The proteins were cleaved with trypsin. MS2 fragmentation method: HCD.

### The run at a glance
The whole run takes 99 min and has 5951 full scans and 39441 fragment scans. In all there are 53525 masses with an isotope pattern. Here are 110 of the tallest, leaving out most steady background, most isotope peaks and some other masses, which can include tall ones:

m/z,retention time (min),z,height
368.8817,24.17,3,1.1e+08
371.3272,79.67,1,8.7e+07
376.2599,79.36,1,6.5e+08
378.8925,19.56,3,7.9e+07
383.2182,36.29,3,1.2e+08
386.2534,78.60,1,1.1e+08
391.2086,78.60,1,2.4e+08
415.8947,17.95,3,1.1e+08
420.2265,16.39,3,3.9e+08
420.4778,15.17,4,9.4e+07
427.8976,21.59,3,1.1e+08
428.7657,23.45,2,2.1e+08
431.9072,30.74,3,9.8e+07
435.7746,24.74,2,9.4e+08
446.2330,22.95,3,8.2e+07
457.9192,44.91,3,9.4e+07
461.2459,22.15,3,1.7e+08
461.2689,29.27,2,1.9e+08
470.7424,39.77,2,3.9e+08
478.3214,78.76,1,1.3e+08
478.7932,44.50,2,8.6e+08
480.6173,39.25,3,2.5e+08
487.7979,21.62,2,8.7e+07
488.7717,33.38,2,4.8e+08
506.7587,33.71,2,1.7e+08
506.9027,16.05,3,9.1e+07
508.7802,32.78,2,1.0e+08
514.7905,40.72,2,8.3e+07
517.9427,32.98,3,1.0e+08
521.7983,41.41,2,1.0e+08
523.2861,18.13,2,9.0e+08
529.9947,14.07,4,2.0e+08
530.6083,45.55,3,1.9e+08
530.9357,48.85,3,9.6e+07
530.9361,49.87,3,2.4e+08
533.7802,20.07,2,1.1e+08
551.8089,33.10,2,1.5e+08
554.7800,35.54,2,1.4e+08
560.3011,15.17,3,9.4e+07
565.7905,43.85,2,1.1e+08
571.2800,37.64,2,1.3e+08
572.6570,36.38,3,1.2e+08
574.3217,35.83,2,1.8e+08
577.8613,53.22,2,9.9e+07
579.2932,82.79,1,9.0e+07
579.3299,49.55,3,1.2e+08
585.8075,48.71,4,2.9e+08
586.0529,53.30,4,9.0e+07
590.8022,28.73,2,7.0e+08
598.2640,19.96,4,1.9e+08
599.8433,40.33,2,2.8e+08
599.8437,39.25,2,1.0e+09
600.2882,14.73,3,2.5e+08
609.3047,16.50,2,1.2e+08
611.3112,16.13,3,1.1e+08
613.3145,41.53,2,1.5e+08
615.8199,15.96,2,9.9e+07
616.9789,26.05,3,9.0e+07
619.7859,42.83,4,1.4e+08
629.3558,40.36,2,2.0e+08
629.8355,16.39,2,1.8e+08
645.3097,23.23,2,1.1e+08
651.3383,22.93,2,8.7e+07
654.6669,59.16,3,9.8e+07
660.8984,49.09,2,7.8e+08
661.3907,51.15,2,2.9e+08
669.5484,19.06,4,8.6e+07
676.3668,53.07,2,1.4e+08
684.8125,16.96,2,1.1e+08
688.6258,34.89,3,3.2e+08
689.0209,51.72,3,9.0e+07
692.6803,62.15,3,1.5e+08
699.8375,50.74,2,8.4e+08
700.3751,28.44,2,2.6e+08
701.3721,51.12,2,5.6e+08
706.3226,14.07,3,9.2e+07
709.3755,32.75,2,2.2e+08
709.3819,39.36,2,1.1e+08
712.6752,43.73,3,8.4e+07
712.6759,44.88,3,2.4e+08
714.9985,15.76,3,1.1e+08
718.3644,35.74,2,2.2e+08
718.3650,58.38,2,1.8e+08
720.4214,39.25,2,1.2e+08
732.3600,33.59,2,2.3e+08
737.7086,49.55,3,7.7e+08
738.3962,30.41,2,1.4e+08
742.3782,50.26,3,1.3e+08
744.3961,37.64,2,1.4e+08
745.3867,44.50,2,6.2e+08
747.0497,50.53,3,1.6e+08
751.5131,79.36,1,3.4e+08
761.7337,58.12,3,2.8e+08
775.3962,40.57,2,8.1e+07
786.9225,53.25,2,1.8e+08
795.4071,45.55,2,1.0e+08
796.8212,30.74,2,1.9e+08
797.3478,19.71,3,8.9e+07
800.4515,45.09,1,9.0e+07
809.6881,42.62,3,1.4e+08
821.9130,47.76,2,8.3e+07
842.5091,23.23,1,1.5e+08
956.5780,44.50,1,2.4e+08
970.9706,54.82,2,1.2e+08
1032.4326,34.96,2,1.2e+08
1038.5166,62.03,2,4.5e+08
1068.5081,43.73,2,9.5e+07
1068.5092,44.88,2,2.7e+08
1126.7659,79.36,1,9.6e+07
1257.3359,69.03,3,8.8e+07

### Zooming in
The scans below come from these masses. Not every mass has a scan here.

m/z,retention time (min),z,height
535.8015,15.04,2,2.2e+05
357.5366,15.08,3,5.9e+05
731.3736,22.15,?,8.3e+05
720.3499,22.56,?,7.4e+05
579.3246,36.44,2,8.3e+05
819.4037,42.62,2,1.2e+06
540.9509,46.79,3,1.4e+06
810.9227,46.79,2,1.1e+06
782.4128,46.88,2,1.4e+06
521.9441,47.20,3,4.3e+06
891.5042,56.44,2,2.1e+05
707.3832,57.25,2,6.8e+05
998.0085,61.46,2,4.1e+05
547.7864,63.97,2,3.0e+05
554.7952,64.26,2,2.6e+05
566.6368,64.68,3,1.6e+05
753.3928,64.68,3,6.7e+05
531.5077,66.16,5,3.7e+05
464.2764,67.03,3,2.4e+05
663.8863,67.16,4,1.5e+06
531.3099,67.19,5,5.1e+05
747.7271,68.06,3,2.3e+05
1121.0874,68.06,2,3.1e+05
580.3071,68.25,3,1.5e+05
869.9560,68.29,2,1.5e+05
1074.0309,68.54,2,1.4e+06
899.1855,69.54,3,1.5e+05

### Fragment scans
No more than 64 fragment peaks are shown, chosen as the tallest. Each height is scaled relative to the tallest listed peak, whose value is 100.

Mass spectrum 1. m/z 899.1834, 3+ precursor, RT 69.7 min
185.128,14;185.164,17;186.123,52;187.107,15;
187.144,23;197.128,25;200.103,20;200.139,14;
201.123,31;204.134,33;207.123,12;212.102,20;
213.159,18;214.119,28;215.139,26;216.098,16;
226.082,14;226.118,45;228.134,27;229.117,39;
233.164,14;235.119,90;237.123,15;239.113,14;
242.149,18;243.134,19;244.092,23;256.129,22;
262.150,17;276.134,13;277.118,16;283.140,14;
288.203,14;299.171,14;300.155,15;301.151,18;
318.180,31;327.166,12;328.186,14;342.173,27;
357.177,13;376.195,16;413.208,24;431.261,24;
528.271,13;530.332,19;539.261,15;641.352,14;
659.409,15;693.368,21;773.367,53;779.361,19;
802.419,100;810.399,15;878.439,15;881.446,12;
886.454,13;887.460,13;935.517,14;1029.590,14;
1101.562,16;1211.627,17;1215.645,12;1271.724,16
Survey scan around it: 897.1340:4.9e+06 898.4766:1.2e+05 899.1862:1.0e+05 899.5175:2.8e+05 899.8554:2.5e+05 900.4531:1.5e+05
Fragment matches: nothing assigned
Putative peptide: no peptide assigned

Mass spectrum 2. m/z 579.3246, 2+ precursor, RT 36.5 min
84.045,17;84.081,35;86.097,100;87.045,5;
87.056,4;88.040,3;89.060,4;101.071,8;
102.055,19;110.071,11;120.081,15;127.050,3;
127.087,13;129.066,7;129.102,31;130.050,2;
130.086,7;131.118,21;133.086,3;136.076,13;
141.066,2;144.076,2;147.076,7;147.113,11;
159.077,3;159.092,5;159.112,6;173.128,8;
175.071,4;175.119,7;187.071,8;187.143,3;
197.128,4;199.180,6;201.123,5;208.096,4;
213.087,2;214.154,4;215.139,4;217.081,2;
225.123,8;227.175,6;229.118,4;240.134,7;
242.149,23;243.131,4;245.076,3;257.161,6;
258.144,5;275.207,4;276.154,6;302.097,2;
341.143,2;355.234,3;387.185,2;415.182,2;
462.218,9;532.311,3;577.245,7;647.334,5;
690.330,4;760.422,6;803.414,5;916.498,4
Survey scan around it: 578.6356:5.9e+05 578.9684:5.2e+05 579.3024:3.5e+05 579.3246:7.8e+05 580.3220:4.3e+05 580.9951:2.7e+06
Fragment matches:
147.113,y1 +K
276.154,y2 +E
462.218,y4 +GE
577.245,y5 +D
690.330,y6 +I
803.414,y7 +L
916.498,y8 +I
242.149,b2 +LQ
355.234,b3 +I
129.102,y1-H2O
130.086,y1-NH3
258.144,y2-H2O
387.185,y3-H2O
225.123,b2-NH3
214.154,a2
302.097,internal DGE
415.182,internal IDGE
84.045,immonium E-H2O
84.081,immonium K-NH3
86.097,immonium L/I
88.040,immonium D
101.071,immonium Q
102.055,immonium E
Putative peptide: LQILIDGEEK
Match probability: 99%

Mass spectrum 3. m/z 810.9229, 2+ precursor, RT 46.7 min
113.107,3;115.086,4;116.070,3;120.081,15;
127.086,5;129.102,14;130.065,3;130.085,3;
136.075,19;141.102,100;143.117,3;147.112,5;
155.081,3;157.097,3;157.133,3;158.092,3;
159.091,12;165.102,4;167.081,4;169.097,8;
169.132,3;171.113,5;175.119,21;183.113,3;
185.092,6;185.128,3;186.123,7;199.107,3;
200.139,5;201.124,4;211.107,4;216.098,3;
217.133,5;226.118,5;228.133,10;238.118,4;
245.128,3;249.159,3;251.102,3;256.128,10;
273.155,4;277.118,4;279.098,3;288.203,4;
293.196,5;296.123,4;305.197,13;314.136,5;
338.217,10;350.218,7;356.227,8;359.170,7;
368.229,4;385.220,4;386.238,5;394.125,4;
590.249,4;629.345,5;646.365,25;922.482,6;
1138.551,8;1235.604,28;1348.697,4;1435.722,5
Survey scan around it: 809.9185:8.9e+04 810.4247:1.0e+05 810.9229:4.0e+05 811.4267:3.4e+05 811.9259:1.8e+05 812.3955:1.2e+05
Fragment matches:
175.119,y1 +R
288.203,y2 +L
646.365,y5 +PFN
922.482,y7 +FE
1138.551,y9 +SE
1235.604,y10 +P
1348.697,y11 +L
1435.722,y12 +S
273.155,b2 +K(cam)S
386.238,b3 +L
158.092,y1-NH3
385.220,y3-NH3
629.345,y5-NH3
256.128,b2-NH3
368.229,b3-H2O
296.123,internal PSE-H2O
314.136,internal PSE
359.170,internal PFN
120.081,immonium F
Putative peptide: K(cam)SLPSEFEPFNLR
Match probability: 60%
Could also be: (cam)-KSLPSEFEPFNLR (prob. 30%)
The site of the modification is ambiguous.

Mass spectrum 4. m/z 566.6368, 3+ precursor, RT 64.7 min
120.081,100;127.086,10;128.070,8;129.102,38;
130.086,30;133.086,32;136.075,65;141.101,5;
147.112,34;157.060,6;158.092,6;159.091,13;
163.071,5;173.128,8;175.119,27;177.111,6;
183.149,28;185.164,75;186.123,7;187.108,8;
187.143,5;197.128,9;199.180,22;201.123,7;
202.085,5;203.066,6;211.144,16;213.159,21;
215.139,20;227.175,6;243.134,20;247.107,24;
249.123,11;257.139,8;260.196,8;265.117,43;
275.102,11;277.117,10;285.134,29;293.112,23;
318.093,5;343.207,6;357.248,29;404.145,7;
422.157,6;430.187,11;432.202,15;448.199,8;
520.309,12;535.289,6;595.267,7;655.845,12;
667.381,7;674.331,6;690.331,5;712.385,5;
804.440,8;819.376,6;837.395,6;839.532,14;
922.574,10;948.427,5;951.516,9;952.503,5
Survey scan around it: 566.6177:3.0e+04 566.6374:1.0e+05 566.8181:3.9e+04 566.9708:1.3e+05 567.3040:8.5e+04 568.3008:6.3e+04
Fragment matches:
147.112,y1 +K
260.196,y2 +I
357.248,y3 +P
520.309,y4 +Y
667.381,y5 +F
804.440,y6 +H
951.516,y7 +F
213.159,b2 +VL
129.102,y1-H2O
130.086,y1-NH3
185.164,a2
404.145,internal EYE-H2O
422.157,internal EYE
432.202,internal FHF
448.199,internal HFY
595.267,internal FHFY
120.081,immonium F
136.075,immonium Y
Putative peptide: VLEYELFHFYPIK
Match probability: 99%

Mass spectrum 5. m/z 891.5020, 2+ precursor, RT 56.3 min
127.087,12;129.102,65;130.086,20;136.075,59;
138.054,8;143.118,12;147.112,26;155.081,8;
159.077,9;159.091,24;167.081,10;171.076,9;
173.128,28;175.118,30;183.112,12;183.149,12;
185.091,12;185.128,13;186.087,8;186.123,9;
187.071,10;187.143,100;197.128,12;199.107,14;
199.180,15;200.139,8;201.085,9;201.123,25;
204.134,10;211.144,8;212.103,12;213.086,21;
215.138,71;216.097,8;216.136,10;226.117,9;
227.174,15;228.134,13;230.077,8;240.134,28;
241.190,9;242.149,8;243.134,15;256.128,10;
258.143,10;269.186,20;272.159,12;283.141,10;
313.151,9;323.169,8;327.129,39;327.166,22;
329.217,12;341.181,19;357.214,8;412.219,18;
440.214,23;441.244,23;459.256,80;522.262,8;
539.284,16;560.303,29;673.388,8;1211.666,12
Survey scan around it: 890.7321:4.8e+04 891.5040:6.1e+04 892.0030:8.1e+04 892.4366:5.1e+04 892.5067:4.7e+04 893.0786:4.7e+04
Fragment matches:
147.112,y1 +K
204.134,y2 +G
459.256,y5 +PGT
560.303,y6 +T
673.388,y7 +L
1211.666,y12
215.138,b2 +TI
129.102,y1-H2O
130.086,y1-NH3
186.123,y2-H2O
441.244,y5-H2O
197.128,b2-H2O
187.143,a2
216.097,internal GTG
240.134,internal LSG-H2O
256.128,internal TPG
258.143,internal LSG
313.151,internal PGTG
327.129,internal PDN
341.181,internal SGVP
357.214,internal LSGV
440.214,internal PDNI
539.284,internal PDNIV
Putative peptide: TILSGVPDNIVLTPGTGK
Match probability: 90%

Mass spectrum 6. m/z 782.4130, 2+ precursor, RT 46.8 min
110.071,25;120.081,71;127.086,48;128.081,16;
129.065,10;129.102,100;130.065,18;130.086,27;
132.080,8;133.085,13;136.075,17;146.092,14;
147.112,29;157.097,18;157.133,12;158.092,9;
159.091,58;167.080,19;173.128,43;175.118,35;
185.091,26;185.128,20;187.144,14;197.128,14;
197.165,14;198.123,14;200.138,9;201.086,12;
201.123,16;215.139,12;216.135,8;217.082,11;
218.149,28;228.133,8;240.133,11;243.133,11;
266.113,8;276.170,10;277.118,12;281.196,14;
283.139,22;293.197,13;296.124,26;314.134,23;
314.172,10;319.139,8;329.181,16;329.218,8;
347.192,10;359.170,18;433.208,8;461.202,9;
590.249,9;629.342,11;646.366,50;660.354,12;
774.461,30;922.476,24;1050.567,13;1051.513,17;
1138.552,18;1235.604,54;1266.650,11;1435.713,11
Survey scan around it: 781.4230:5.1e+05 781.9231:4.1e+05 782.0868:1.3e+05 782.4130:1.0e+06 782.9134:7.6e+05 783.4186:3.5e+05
Fragment matches:
175.118,y1 +R
646.366,y5
922.476,y7 +FE
1051.513,y8 +E
1138.552,y9 +S
1235.604,y10 +P
1435.713,y12 +SL
216.135,b2 +KS
329.218,b3 +L
158.092,y1-NH3
629.342,y5-NH3
198.123,b2-H2O
296.124,internal PSE-H2O
314.134,internal PSE
359.170,internal PFN
461.202,internal PSEF
590.249,internal PSEFE
120.081,immonium F
Putative peptide: KSLPSEFEPFNLR
Match probability: 99%

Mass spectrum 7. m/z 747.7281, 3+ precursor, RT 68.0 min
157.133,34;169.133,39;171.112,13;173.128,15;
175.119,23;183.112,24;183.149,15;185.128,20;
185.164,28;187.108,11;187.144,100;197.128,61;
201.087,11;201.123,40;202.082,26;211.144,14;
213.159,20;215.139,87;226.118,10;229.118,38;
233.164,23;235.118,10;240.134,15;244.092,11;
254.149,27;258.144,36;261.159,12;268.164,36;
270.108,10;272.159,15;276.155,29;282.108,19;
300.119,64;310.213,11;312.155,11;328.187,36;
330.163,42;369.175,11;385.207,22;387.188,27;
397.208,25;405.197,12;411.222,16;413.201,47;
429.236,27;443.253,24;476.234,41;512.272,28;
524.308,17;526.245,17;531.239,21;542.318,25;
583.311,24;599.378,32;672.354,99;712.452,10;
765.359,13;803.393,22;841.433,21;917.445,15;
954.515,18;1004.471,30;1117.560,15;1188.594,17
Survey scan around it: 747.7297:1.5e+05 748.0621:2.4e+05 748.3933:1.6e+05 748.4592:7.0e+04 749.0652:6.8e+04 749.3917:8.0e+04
Fragment matches:
276.155,y2 +EK
405.197,y3 +E
476.234,y4 +A
672.354,y6 +PV
803.393,y7 +M
917.445,y8 +N
1004.471,y9 +S
1117.560,y10 +L
1188.594,y11 +A
215.139,b2 +IT
443.253,b4 +LD
542.318,b5 +V
841.433,b8 +PSD
954.515,b9 +L
258.144,y2-H2O
387.188,y3-H2O
197.128,b2-H2O
310.213,b3-H2O
524.308,b5-H2O
187.144,a2
157.133,internal AL-CO
171.112,internal VA
173.128,internal LS-CO
183.112,internal LS-H2O
185.128,internal AL
185.164,internal LV-CO
201.087,internal AE
201.123,internal LS
202.082,internal SN
213.159,internal LV
229.118,internal LD
254.149,internal ALS-H2O
268.164,internal PVA
272.159,internal ALS
282.108,internal PSD-H2O
300.119,internal PSD
312.155,internal DVP
328.187,internal LDV
330.163,internal TLD
397.208,internal PVAE
413.201,internal PSDL
429.236,internal TLDV
512.272,internal PSDLV
583.311,internal PSDLVA
Putative peptide: ITLDVPSDLVALSNMPVAEEK
Match probability: 99%

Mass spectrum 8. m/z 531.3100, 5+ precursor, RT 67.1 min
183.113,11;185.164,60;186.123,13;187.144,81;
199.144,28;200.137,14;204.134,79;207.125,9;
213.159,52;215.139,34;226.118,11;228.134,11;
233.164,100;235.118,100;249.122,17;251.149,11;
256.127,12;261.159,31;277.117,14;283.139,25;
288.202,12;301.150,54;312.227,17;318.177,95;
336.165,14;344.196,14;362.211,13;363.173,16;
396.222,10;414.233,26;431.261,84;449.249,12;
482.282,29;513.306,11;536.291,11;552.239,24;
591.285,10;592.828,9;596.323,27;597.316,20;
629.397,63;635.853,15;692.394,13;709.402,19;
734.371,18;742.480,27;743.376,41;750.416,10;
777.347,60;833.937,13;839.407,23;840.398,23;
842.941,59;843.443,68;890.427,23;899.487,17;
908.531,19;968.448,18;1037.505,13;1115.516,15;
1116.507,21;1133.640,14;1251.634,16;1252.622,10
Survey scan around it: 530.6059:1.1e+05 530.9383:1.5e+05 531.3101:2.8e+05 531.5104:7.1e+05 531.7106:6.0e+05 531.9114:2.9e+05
Fragment matches:
204.134,y2 +GK
318.177,y3 +N
431.261,y4 +L
629.397,y6 +VV
742.480,y7 +L
200.137,b2 +AK
908.531,b8
1133.640,b10 +PQ
635.853,b11^2 +H
692.394,b12^2 +I
842.941,b15^2 +DAD
899.487,b16^2 +L
186.123,y2-H2O
301.150,y3-NH3
414.233,y4-NH3
513.306,y5-NH3
183.113,b2-NH3
833.937,b15-H2O^2
312.227,internal LVV
336.165,internal PHT
449.249,internal PHTI
591.285,internal PQHID
709.402,internal PHTIFL
843.443,b15^2 13C
Putative peptide: AKPHTIFLPQHIDADLILVVLNGK
Match probability: 99%
Further peaks fit a co-eluting peptide: FLTLFENENGHIR (3+, m/z 530.61): b2 261.159, y2 288.202, y4 482.282, y5 596.323, y7 839.407, y8 968.448, y9 1115.516

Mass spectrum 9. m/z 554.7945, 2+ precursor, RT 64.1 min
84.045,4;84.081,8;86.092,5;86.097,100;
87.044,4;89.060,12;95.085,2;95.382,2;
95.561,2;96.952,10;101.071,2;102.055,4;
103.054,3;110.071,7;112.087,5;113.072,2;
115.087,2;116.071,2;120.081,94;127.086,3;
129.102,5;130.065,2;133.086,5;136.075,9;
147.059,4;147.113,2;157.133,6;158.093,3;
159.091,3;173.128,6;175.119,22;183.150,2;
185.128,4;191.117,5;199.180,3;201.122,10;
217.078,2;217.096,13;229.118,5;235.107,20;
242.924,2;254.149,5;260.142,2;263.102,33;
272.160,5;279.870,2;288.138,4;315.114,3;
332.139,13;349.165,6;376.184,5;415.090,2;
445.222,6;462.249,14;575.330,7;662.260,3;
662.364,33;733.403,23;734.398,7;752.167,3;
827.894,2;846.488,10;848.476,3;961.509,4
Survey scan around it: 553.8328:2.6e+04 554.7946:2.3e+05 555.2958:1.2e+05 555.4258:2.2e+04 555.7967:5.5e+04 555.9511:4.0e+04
Fragment matches:
175.119,y1 +R
349.165,y2 +C(pam)
462.249,y3 +L
575.330,y4 +I
662.364,y5 +S
733.403,y6 +A
846.488,y7 +L
961.509,y8 +D
263.102,b2 +FD
376.184,b3 +L
158.093,y1-NH3
332.139,y2-NH3
445.222,y3-NH3
235.107,a2
157.133,internal LA-CO
173.128,internal SI-CO
185.128,internal LA
201.122,internal SI
229.118,internal DL
254.149,internal LAS-H2O
260.142,internal LC(pam)-CO
272.160,internal LAS
288.138,internal LC(pam)
86.097,immonium L/I
112.087,immonium R-NH3
120.081,immonium F
Putative peptide: FDLASILC(pam)R
Match probability: 90%

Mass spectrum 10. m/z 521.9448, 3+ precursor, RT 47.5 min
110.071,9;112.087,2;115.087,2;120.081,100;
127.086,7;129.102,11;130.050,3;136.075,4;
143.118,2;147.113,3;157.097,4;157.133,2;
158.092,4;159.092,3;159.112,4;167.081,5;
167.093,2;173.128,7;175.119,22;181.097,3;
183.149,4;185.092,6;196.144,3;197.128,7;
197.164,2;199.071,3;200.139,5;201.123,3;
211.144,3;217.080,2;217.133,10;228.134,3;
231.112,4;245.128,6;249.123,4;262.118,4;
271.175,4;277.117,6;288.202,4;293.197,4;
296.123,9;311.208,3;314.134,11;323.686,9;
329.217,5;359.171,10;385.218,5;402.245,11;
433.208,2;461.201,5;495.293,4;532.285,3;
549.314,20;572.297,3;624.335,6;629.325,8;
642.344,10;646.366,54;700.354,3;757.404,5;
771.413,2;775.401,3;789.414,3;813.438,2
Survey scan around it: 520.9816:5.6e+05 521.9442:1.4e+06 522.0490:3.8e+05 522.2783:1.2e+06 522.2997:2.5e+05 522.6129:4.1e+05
The same neutral mass as scan 6, at another charge. Shared peaks include scan 6's b3, y1 and y5.
Fragment matches:
175.119,y1 +R
288.202,y2 +L
402.245,y3 +N
549.314,y4 +F
646.366,y5 +P
323.686,y5^2
775.401,y6 +E
329.217,b3 +KSL
642.344,b6 +PSE
789.414,b7 +F
158.092,y1-NH3
271.175,y2-NH3
385.218,y3-NH3
532.285,y4-NH3
757.404,y6-H2O
311.208,b3-H2O
495.293,b5-H2O
624.335,b6-H2O
157.097,internal PS-CO
167.081,internal PS-H2O
173.128,internal SL-CO
183.149,internal LP-CO
185.092,internal PS
199.071,internal SE-H2O
200.139,internal NL-CO
201.123,internal SL
211.144,internal LP
217.080,internal SE
217.133,internal PF-CO
228.134,internal NL
245.128,internal PF
249.123,internal EF-CO
262.118,internal FN
277.117,internal EF
296.123,internal PSE-H2O
314.134,internal PSE
359.171,internal PFN
461.201,internal PSEF
112.087,immonium R-NH3
120.081,immonium F
Putative peptide: KSLPSEFEPFNLR
Match probability: 99%

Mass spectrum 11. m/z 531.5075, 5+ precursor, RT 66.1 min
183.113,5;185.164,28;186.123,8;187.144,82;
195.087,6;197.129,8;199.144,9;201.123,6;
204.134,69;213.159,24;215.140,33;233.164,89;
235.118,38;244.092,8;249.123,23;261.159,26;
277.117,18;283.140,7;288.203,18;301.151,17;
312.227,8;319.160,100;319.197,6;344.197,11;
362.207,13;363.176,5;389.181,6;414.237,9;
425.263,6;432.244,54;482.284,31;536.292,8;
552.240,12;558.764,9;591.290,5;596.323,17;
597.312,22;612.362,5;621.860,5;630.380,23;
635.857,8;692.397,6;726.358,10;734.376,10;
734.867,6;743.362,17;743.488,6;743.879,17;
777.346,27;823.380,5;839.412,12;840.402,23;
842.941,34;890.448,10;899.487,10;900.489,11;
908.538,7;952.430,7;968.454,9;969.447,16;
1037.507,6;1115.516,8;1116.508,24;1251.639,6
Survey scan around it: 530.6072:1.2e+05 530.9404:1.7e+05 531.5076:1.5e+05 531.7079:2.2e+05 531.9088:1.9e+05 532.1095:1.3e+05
Compared with scan 8, this peptide measures about 0.99 Da heavier. Recurring here: scan 8's b8, b11^2, b12^2, b15^2, b16^2 and y2. Moved by the same mass: that scan's y3 to 319.160, y4 to 432.244, y6 to 630.380.
Fragment matches:
204.134,y2 +GK
319.160,y3 +N(deam)
432.244,y4 +L
630.380,y6 +VV
908.538,b8
635.857,b11^2 +PQH
692.397,b12^2 +I
842.941,b15^2 +DAD
899.487,b16^2 +L
186.123,y2-H2O
301.151,y3-H2O
414.237,y4-H2O
183.113,b2-NH3
312.227,internal LVV
344.197,internal TIF-H2O
362.207,internal TIF
363.176,internal PQH
591.290,internal PQHID
Putative peptide: AKPHTIFLPQHIDADLILVVLN(deam)GK
Match probability: 80%
Could also be: another sequence or form (prob. 20%)

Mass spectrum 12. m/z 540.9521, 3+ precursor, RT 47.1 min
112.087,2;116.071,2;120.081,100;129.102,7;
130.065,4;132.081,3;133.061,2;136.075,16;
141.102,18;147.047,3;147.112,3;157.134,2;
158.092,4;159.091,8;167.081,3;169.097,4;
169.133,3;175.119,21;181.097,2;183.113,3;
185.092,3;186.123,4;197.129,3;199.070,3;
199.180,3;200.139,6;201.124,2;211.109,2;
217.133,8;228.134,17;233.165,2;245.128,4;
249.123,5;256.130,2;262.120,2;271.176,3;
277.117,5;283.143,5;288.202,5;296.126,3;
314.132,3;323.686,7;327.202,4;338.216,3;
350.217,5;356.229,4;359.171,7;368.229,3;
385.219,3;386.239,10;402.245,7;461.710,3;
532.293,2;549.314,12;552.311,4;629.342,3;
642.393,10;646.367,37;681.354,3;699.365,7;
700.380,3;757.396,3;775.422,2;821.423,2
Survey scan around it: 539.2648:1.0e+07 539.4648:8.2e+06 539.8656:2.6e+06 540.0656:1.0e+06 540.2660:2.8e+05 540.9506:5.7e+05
Relative to scan 10, the neutral mass is about 57.02 Da heavier. Recurring here: scan 10's y1, y2, y3, y4, y5 and y5^2. Shifted by that mass: that scan's b3 to 386.239, b6 to 699.365.
Fragment matches:
175.119,y1 +R
288.202,y2 +L
402.245,y3 +N
549.314,y4 +F
646.367,y5 +P
323.686,y5^2
186.123,b1 +(cam)-K
386.239,b3 +SL
699.365,b6 +PSE
158.092,y1-NH3
271.176,y2-NH3
385.219,y3-NH3
629.342,y5-NH3
757.396,y6-H2O
256.130,b2-NH3
368.229,b3-H2O
552.311,b5-H2O
681.354,b6-H2O
167.081,internal PS-H2O
183.113,internal SL-H2O
185.092,internal PS
200.139,internal NL-CO
201.124,internal SL
217.133,internal PF-CO
228.134,internal NL
245.128,internal PF
249.123,internal EF-CO
262.120,internal FN
277.117,internal EF
296.126,internal PSE-H2O
314.132,internal PSE
359.171,internal PFN
112.087,immonium R-NH3
120.081,immonium F
Putative peptide: (cam)-KSLPSEFEPFNLR
Match probability: 65%
Could also be: K(cam)SLPSEFEPFNLR (prob. 25%)
The site of the modification is ambiguous.

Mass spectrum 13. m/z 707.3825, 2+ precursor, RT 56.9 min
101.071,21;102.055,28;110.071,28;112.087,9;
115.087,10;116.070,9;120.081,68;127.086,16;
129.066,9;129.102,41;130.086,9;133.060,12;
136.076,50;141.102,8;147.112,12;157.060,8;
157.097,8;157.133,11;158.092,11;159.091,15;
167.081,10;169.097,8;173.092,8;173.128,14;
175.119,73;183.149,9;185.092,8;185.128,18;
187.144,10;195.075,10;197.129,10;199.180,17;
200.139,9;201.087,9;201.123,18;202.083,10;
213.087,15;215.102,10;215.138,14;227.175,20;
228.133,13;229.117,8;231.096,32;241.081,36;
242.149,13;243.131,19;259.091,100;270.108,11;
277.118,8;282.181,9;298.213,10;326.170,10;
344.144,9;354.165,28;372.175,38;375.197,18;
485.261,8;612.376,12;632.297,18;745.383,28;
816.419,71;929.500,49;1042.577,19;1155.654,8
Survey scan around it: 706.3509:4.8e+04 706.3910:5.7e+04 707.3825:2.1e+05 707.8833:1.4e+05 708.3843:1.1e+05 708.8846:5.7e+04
Fragment matches:
175.119,y1 +R
375.197,y3 +AE
632.297,y5 +QE
745.383,y6 +L
816.419,y7 +A
929.500,y8 +I
1042.577,y9 +L
259.091,b2 +EE
372.175,b3 +L
485.261,b4 +L
158.092,y1-NH3
241.081,b2-H2O
354.165,b3-H2O
102.055,a1
231.096,a2
157.133,internal IA-CO
173.092,internal EA-CO
185.128,internal IA
199.180,internal LL-CO
201.087,internal EA
215.138,internal EL-CO
227.175,internal LL
242.149,internal LQ
243.131,internal EL
298.213,internal LIA
101.071,immonium Q
112.087,immonium R-NH3
Putative peptide: EELLIALQEAER
Match probability: 99%

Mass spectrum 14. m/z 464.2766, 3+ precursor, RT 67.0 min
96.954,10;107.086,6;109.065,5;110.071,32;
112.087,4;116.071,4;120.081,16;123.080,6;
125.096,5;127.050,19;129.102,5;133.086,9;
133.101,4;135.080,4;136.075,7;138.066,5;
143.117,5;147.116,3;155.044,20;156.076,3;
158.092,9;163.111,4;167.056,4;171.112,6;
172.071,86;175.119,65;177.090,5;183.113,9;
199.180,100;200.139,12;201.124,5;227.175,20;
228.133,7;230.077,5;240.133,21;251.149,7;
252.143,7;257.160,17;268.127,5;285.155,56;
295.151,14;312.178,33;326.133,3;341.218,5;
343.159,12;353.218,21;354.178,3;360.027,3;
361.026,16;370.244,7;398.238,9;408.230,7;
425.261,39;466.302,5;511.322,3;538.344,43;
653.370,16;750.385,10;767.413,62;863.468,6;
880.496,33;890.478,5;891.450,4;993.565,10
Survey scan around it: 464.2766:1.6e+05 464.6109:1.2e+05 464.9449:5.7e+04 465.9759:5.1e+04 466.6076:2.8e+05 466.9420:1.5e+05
Fragment matches:
175.119,y1 +R
312.178,y2 +H
425.261,y3 +L
538.344,y4 +I
653.370,y5 +D
767.413,y6 +N
880.496,y7 +L
227.175,b2 +LL
398.238,b4 +GN
511.322,b5 +L
158.092,y1-NH3
295.151,y2-NH3
408.230,y3-NH3
750.385,y6-NH3
863.468,y7-NH3
199.180,a2
370.244,a4
143.117,internal LG-CO
171.112,internal LG
172.071,internal GN
200.139,internal NL-CO
228.133,internal NL
230.077,internal ND
251.149,internal LH
285.155,internal LGN
341.218,internal NLL
343.159,internal LND
110.071,immonium H
112.087,immonium R-NH3
Putative peptide: LLGNLLNDILHR
Match probability: 99%

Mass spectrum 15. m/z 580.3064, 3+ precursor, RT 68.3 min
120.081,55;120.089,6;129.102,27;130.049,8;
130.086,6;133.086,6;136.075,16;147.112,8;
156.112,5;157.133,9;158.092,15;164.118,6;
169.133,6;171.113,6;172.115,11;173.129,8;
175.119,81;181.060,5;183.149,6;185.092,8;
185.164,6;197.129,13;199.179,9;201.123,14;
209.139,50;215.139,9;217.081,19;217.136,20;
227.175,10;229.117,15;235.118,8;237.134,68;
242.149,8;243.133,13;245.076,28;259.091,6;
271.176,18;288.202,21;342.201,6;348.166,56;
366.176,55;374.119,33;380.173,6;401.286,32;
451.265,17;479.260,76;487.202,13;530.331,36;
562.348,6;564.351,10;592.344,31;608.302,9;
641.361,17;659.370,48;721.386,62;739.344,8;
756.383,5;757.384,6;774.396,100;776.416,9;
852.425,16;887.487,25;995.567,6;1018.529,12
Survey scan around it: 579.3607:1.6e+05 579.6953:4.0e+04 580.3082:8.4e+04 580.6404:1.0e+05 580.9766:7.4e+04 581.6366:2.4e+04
Fragment matches:
175.119,y1 +R
288.202,y2 +I
401.286,y3 +L
530.331,y4 +E
659.370,y5 +E
774.396,y6 +D
887.487,y7 +I
1018.529,y8 +M
237.134,b2 +HV
366.176,b3 +E
479.260,b4 +I
592.344,b5 +I
721.386,b6 +E
852.425,b7 +M
158.092,y1-NH3
271.176,y2-NH3
641.361,y5-H2O
756.383,y6-H2O
348.166,b3-H2O
209.139,a2
451.265,a4
564.351,a5
199.179,internal II-CO
201.123,internal VE-CO
215.139,internal EI-CO
217.081,internal DE-CO
227.175,internal II
229.117,internal VE
243.133,internal EI
245.076,internal DE
259.091,internal EE
342.201,internal VEI
374.119,internal DEE
487.202,internal IDEE
Putative peptide: HVEIIEMIDEELIR
Match probability: 99%

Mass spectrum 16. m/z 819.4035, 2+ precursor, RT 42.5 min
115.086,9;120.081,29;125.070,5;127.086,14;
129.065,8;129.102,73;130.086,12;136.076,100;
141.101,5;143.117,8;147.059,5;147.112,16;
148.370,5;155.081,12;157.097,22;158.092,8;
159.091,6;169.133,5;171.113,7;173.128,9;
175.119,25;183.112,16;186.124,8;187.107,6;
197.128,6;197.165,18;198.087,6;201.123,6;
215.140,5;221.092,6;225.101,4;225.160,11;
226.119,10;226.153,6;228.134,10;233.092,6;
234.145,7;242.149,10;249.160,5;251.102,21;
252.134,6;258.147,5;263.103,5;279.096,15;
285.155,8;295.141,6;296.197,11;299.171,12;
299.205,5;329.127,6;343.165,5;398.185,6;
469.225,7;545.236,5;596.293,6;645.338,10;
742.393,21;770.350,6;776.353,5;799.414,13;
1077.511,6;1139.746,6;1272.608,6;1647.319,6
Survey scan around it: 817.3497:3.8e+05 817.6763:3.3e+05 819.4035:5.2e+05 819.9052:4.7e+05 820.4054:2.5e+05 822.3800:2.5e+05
Fragment matches:
147.112,y1 +K
645.338,y6
742.393,y7 +P
799.414,y8 +G
1077.511,y10 +DY
157.097,b2 +GV
228.134,b3 +A
285.155,b4 +G
130.086,y1-NH3
299.205,y3-H2O
129.102,a2
242.149,internal AGL
252.134,internal GPP
329.127,internal PGC(pam)
136.076,immonium Y
Putative peptide: GVAGLYDYGPPGC(pam)AVK
Match probability: 70%
Could also be: another sequence or form (prob. 30%)

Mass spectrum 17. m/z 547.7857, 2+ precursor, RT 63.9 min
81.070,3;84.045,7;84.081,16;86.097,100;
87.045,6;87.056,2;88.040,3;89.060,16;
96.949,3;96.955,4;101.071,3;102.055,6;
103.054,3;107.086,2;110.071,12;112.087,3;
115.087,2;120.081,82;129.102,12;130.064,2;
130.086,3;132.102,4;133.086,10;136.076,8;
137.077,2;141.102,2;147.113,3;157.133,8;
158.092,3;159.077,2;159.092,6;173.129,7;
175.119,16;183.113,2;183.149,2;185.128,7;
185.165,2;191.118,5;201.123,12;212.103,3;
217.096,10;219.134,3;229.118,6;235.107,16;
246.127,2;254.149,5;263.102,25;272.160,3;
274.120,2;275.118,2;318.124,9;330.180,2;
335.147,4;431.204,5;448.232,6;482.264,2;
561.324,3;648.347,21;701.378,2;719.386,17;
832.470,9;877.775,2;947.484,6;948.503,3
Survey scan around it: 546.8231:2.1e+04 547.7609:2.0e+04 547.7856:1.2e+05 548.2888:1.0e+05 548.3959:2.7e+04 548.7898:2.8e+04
Relative to scan 9, this peptide measures about 14.02 Da lighter. The peaks in common include that scan's b2 and y1. Moved by the same mass: that scan's y2 to 335.147, y3 to 448.232, y5 to 648.347, y6 to 719.386, y7 to 832.470.
Fragment matches:
175.119,y1 +R
335.147,y2 +C(cam)
448.232,y3 +L
648.347,y5 +SI
719.386,y6 +A
832.470,y7 +L
947.484,y8 +D
263.102,b2 +FD
158.092,y1-NH3
318.124,y2-NH3
431.204,y3-NH3
701.378,y6-H2O
235.107,a2
157.133,internal LA-CO
159.077,internal AS
173.129,internal SI-CO
183.113,internal SI-H2O
185.128,internal LA
201.123,internal SI
229.118,internal DL
246.127,internal LC(cam)-CO
254.149,internal LAS-H2O
272.160,internal LAS
274.120,internal LC(cam)
86.097,immonium L/I
88.040,immonium D
112.087,immonium R-NH3
120.081,immonium F
Putative peptide: FDLASILC(cam)R
Match probability: 99%

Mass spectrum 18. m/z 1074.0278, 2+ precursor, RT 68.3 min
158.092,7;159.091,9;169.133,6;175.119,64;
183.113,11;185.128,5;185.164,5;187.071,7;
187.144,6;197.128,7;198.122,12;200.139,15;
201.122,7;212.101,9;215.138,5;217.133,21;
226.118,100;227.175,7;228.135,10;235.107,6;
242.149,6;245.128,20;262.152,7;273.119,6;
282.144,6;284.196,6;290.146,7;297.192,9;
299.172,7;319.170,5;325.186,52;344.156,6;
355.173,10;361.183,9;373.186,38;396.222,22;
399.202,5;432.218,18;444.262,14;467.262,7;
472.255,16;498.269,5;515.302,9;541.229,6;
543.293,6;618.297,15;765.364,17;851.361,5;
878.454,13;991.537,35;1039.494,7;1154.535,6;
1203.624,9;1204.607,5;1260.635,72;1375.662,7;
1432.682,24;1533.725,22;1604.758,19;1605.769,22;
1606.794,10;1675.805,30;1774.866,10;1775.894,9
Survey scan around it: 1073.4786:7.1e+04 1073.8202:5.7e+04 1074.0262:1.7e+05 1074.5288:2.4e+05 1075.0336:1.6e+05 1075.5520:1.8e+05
Fragment matches: nothing assigned
Putative peptide: unknown

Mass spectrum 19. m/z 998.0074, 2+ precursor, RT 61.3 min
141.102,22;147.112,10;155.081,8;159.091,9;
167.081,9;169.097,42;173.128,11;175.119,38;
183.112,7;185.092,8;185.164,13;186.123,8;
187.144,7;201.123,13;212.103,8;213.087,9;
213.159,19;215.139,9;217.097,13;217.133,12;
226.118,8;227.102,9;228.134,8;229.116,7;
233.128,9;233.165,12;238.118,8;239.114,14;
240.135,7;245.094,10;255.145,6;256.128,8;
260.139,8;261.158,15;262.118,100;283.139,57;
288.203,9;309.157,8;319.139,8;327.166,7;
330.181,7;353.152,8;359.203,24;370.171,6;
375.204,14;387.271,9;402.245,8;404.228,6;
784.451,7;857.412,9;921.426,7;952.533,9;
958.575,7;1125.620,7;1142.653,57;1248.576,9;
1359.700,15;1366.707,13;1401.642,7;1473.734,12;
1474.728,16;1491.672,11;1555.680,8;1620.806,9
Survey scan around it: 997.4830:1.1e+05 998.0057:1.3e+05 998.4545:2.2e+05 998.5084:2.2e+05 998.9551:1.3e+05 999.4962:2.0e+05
Fragment matches:
175.119,y1 +R
288.203,y2 +L
387.271,y3 +V
958.575,y9
1142.653,y11 +PS
1359.700,y13 +GC(cam)
1473.734,y14 +N
1620.806,y15 +F
262.118,b2 +FN
375.204,b3 +I
1125.620,y11-NH3
245.094,b2-NH3
319.139,internal FNG
370.171,internal PSGQ
1474.728,y14 13C
Putative peptide: FNIFNGC(cam)PSGQTATIVLR
Match probability: 99%

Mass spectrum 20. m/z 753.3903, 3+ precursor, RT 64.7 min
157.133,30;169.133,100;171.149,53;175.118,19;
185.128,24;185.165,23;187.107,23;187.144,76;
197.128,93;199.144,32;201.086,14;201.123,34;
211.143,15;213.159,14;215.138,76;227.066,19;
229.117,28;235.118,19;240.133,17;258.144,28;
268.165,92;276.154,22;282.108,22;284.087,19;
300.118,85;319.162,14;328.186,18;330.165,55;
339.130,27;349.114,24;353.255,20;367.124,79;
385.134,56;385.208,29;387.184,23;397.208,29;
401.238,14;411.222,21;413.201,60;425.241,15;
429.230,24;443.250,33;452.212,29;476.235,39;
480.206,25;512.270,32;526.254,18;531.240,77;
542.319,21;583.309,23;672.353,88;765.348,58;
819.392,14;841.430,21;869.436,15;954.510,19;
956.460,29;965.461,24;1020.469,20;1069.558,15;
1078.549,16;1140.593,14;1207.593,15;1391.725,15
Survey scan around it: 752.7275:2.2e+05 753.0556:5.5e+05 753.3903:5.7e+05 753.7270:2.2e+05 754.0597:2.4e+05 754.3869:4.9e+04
Fragment matches:
276.154,y2 +EK
476.235,y4 +AE
672.353,y6 +PV
819.392,y7 +M(ox)
1020.469,y9 +SN
965.461,y18^2
215.138,b2 +IT
443.250,b4 +LD
542.319,b5 +V
841.430,b8 +PSD
954.510,b9 +L
258.144,y2-H2O
387.184,y3-H2O
869.436,y8-CH4SO
1069.558,y10-CH4SO
1140.593,y11-CH4SO
956.460,y18-H2O^2
197.128,b2-H2O
425.241,b4-H2O
187.144,a2
268.165,internal PVA
282.108,internal PSD-H2O
300.118,internal PSD
328.186,internal LDV
330.165,internal TLD
397.208,internal PVAE
413.201,internal PSDL
512.270,internal PSDLV
526.254,internal PVAEE
583.309,internal PSDLVA
Putative peptide: ITLDVPSDLVALSNM(ox)PVAEEK as its M+1 isotope
Match probability: 95%

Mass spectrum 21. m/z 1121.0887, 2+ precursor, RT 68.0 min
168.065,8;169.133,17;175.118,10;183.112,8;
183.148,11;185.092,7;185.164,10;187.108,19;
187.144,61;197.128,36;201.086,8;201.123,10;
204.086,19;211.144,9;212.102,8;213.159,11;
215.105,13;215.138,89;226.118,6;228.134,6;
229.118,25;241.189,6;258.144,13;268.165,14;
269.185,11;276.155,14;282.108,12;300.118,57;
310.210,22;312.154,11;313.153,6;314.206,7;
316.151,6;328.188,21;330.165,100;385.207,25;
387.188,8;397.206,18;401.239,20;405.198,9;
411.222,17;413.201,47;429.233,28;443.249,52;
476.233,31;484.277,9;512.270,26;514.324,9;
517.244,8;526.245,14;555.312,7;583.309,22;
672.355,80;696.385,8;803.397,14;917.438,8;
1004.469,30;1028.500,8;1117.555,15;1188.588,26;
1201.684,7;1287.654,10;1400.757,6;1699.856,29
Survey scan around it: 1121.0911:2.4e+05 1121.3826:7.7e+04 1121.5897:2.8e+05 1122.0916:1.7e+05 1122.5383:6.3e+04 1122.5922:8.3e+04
Same neutral mass as scan 7, at another charge and at about the same time. Recurring here: that scan's y3, y4, y6, y7, y8, y9, y10 and y11.
Fragment matches:
276.155,y2 +EK
405.198,y3 +E
476.233,y4 +A
672.355,y6 +PV
803.397,y7 +M
917.438,y8 +N
1004.469,y9 +S
1117.555,y10 +L
1188.588,y11 +A
1287.654,y12 +V
1699.856,y16
215.138,b2 +IT
443.249,b4 +LD
258.144,y2-H2O
387.188,y3-H2O
197.128,b2-H2O
310.210,b3-H2O
187.144,a2
183.112,internal LS-H2O
185.092,internal PS
185.164,internal LV-CO
201.086,internal AE
201.123,internal LS
213.159,internal LV
229.118,internal LD
268.165,internal PVA
282.108,internal PSD-H2O
300.118,internal PSD
312.154,internal DVP
316.151,internal SDL
328.188,internal LDV
330.165,internal TLD
397.206,internal PVAE
413.201,internal PSDL
429.233,internal TLDV
512.270,internal PSDLV
583.309,internal PSDLVA
Putative peptide: ITLDVPSDLVALSNMPVAEEK
Match probability: 99%

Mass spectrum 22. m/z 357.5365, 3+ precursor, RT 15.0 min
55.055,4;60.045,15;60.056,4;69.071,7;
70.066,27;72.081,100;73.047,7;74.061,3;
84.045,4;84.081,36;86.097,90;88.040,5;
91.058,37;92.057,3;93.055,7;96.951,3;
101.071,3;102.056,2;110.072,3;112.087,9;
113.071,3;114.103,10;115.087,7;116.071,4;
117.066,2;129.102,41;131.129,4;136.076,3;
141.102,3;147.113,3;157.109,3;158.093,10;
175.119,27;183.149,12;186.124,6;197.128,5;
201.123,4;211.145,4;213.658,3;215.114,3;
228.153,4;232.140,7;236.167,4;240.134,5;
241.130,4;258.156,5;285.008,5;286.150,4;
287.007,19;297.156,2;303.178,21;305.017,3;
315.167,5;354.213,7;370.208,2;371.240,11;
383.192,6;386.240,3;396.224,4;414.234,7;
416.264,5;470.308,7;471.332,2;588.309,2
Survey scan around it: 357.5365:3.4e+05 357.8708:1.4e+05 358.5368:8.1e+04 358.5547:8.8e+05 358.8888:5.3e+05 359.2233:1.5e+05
Fragment matches:
175.119,y1 +R
232.140,y2 +G
303.178,y3 +A
416.264,y4 +I
588.309,y6 +GD
370.208,b4
157.109,y1-H2O
158.093,y1-NH3
215.114,y2-NH3
286.150,y3-NH3
60.045,a1
117.066,a2
383.192,internal PIGD
70.066,immonium P
84.081,immonium K-NH3
86.097,immonium L/I
88.040,immonium D
112.087,immonium R-NH3
Putative peptide: SGKPIGDIAGR
Match probability: 99%

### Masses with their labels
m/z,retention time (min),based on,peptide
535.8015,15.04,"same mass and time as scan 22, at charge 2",SGKPIGDIAGR
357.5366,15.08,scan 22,SGKPIGDIAGR
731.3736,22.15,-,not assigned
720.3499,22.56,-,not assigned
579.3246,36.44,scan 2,LQILIDGEEK
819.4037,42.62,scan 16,GVAGLYDYGPPGC(pam)AVK (uncertain)
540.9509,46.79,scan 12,(cam)-KSLPSEFEPFNLR (site uncertain)
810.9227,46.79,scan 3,K(cam)SLPSEFEPFNLR (site uncertain)
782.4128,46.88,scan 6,KSLPSEFEPFNLR
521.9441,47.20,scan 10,KSLPSEFEPFNLR
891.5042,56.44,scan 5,TILSGVPDNIVLTPGTGK
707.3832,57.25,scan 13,EELLIALQEAER
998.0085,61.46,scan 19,FNIFNGC(cam)PSGQTATIVLR
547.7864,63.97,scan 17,FDLASILC(cam)R
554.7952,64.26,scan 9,FDLASILC(pam)R
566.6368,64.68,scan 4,VLEYELFHFYPIK
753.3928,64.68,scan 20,ITLDVPSDLVALSNM(ox)PVAEEK as its M+1 isotope
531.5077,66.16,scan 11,AKPHTIFLPQHIDADLILVVLN(deam)GK (uncertain)
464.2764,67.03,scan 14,LLGNLLNDILHR
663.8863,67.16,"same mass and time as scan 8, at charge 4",AKPHTIFLPQHIDADLILVVLNGK
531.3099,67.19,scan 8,AKPHTIFLPQHIDADLILVVLNGK
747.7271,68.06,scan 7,ITLDVPSDLVALSNMPVAEEK
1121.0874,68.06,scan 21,ITLDVPSDLVALSNMPVAEEK
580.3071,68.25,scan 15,HVEIIEMIDEELIR
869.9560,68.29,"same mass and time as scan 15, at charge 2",HVEIIEMIDEELIR
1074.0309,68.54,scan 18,not assigned
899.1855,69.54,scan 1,not assigned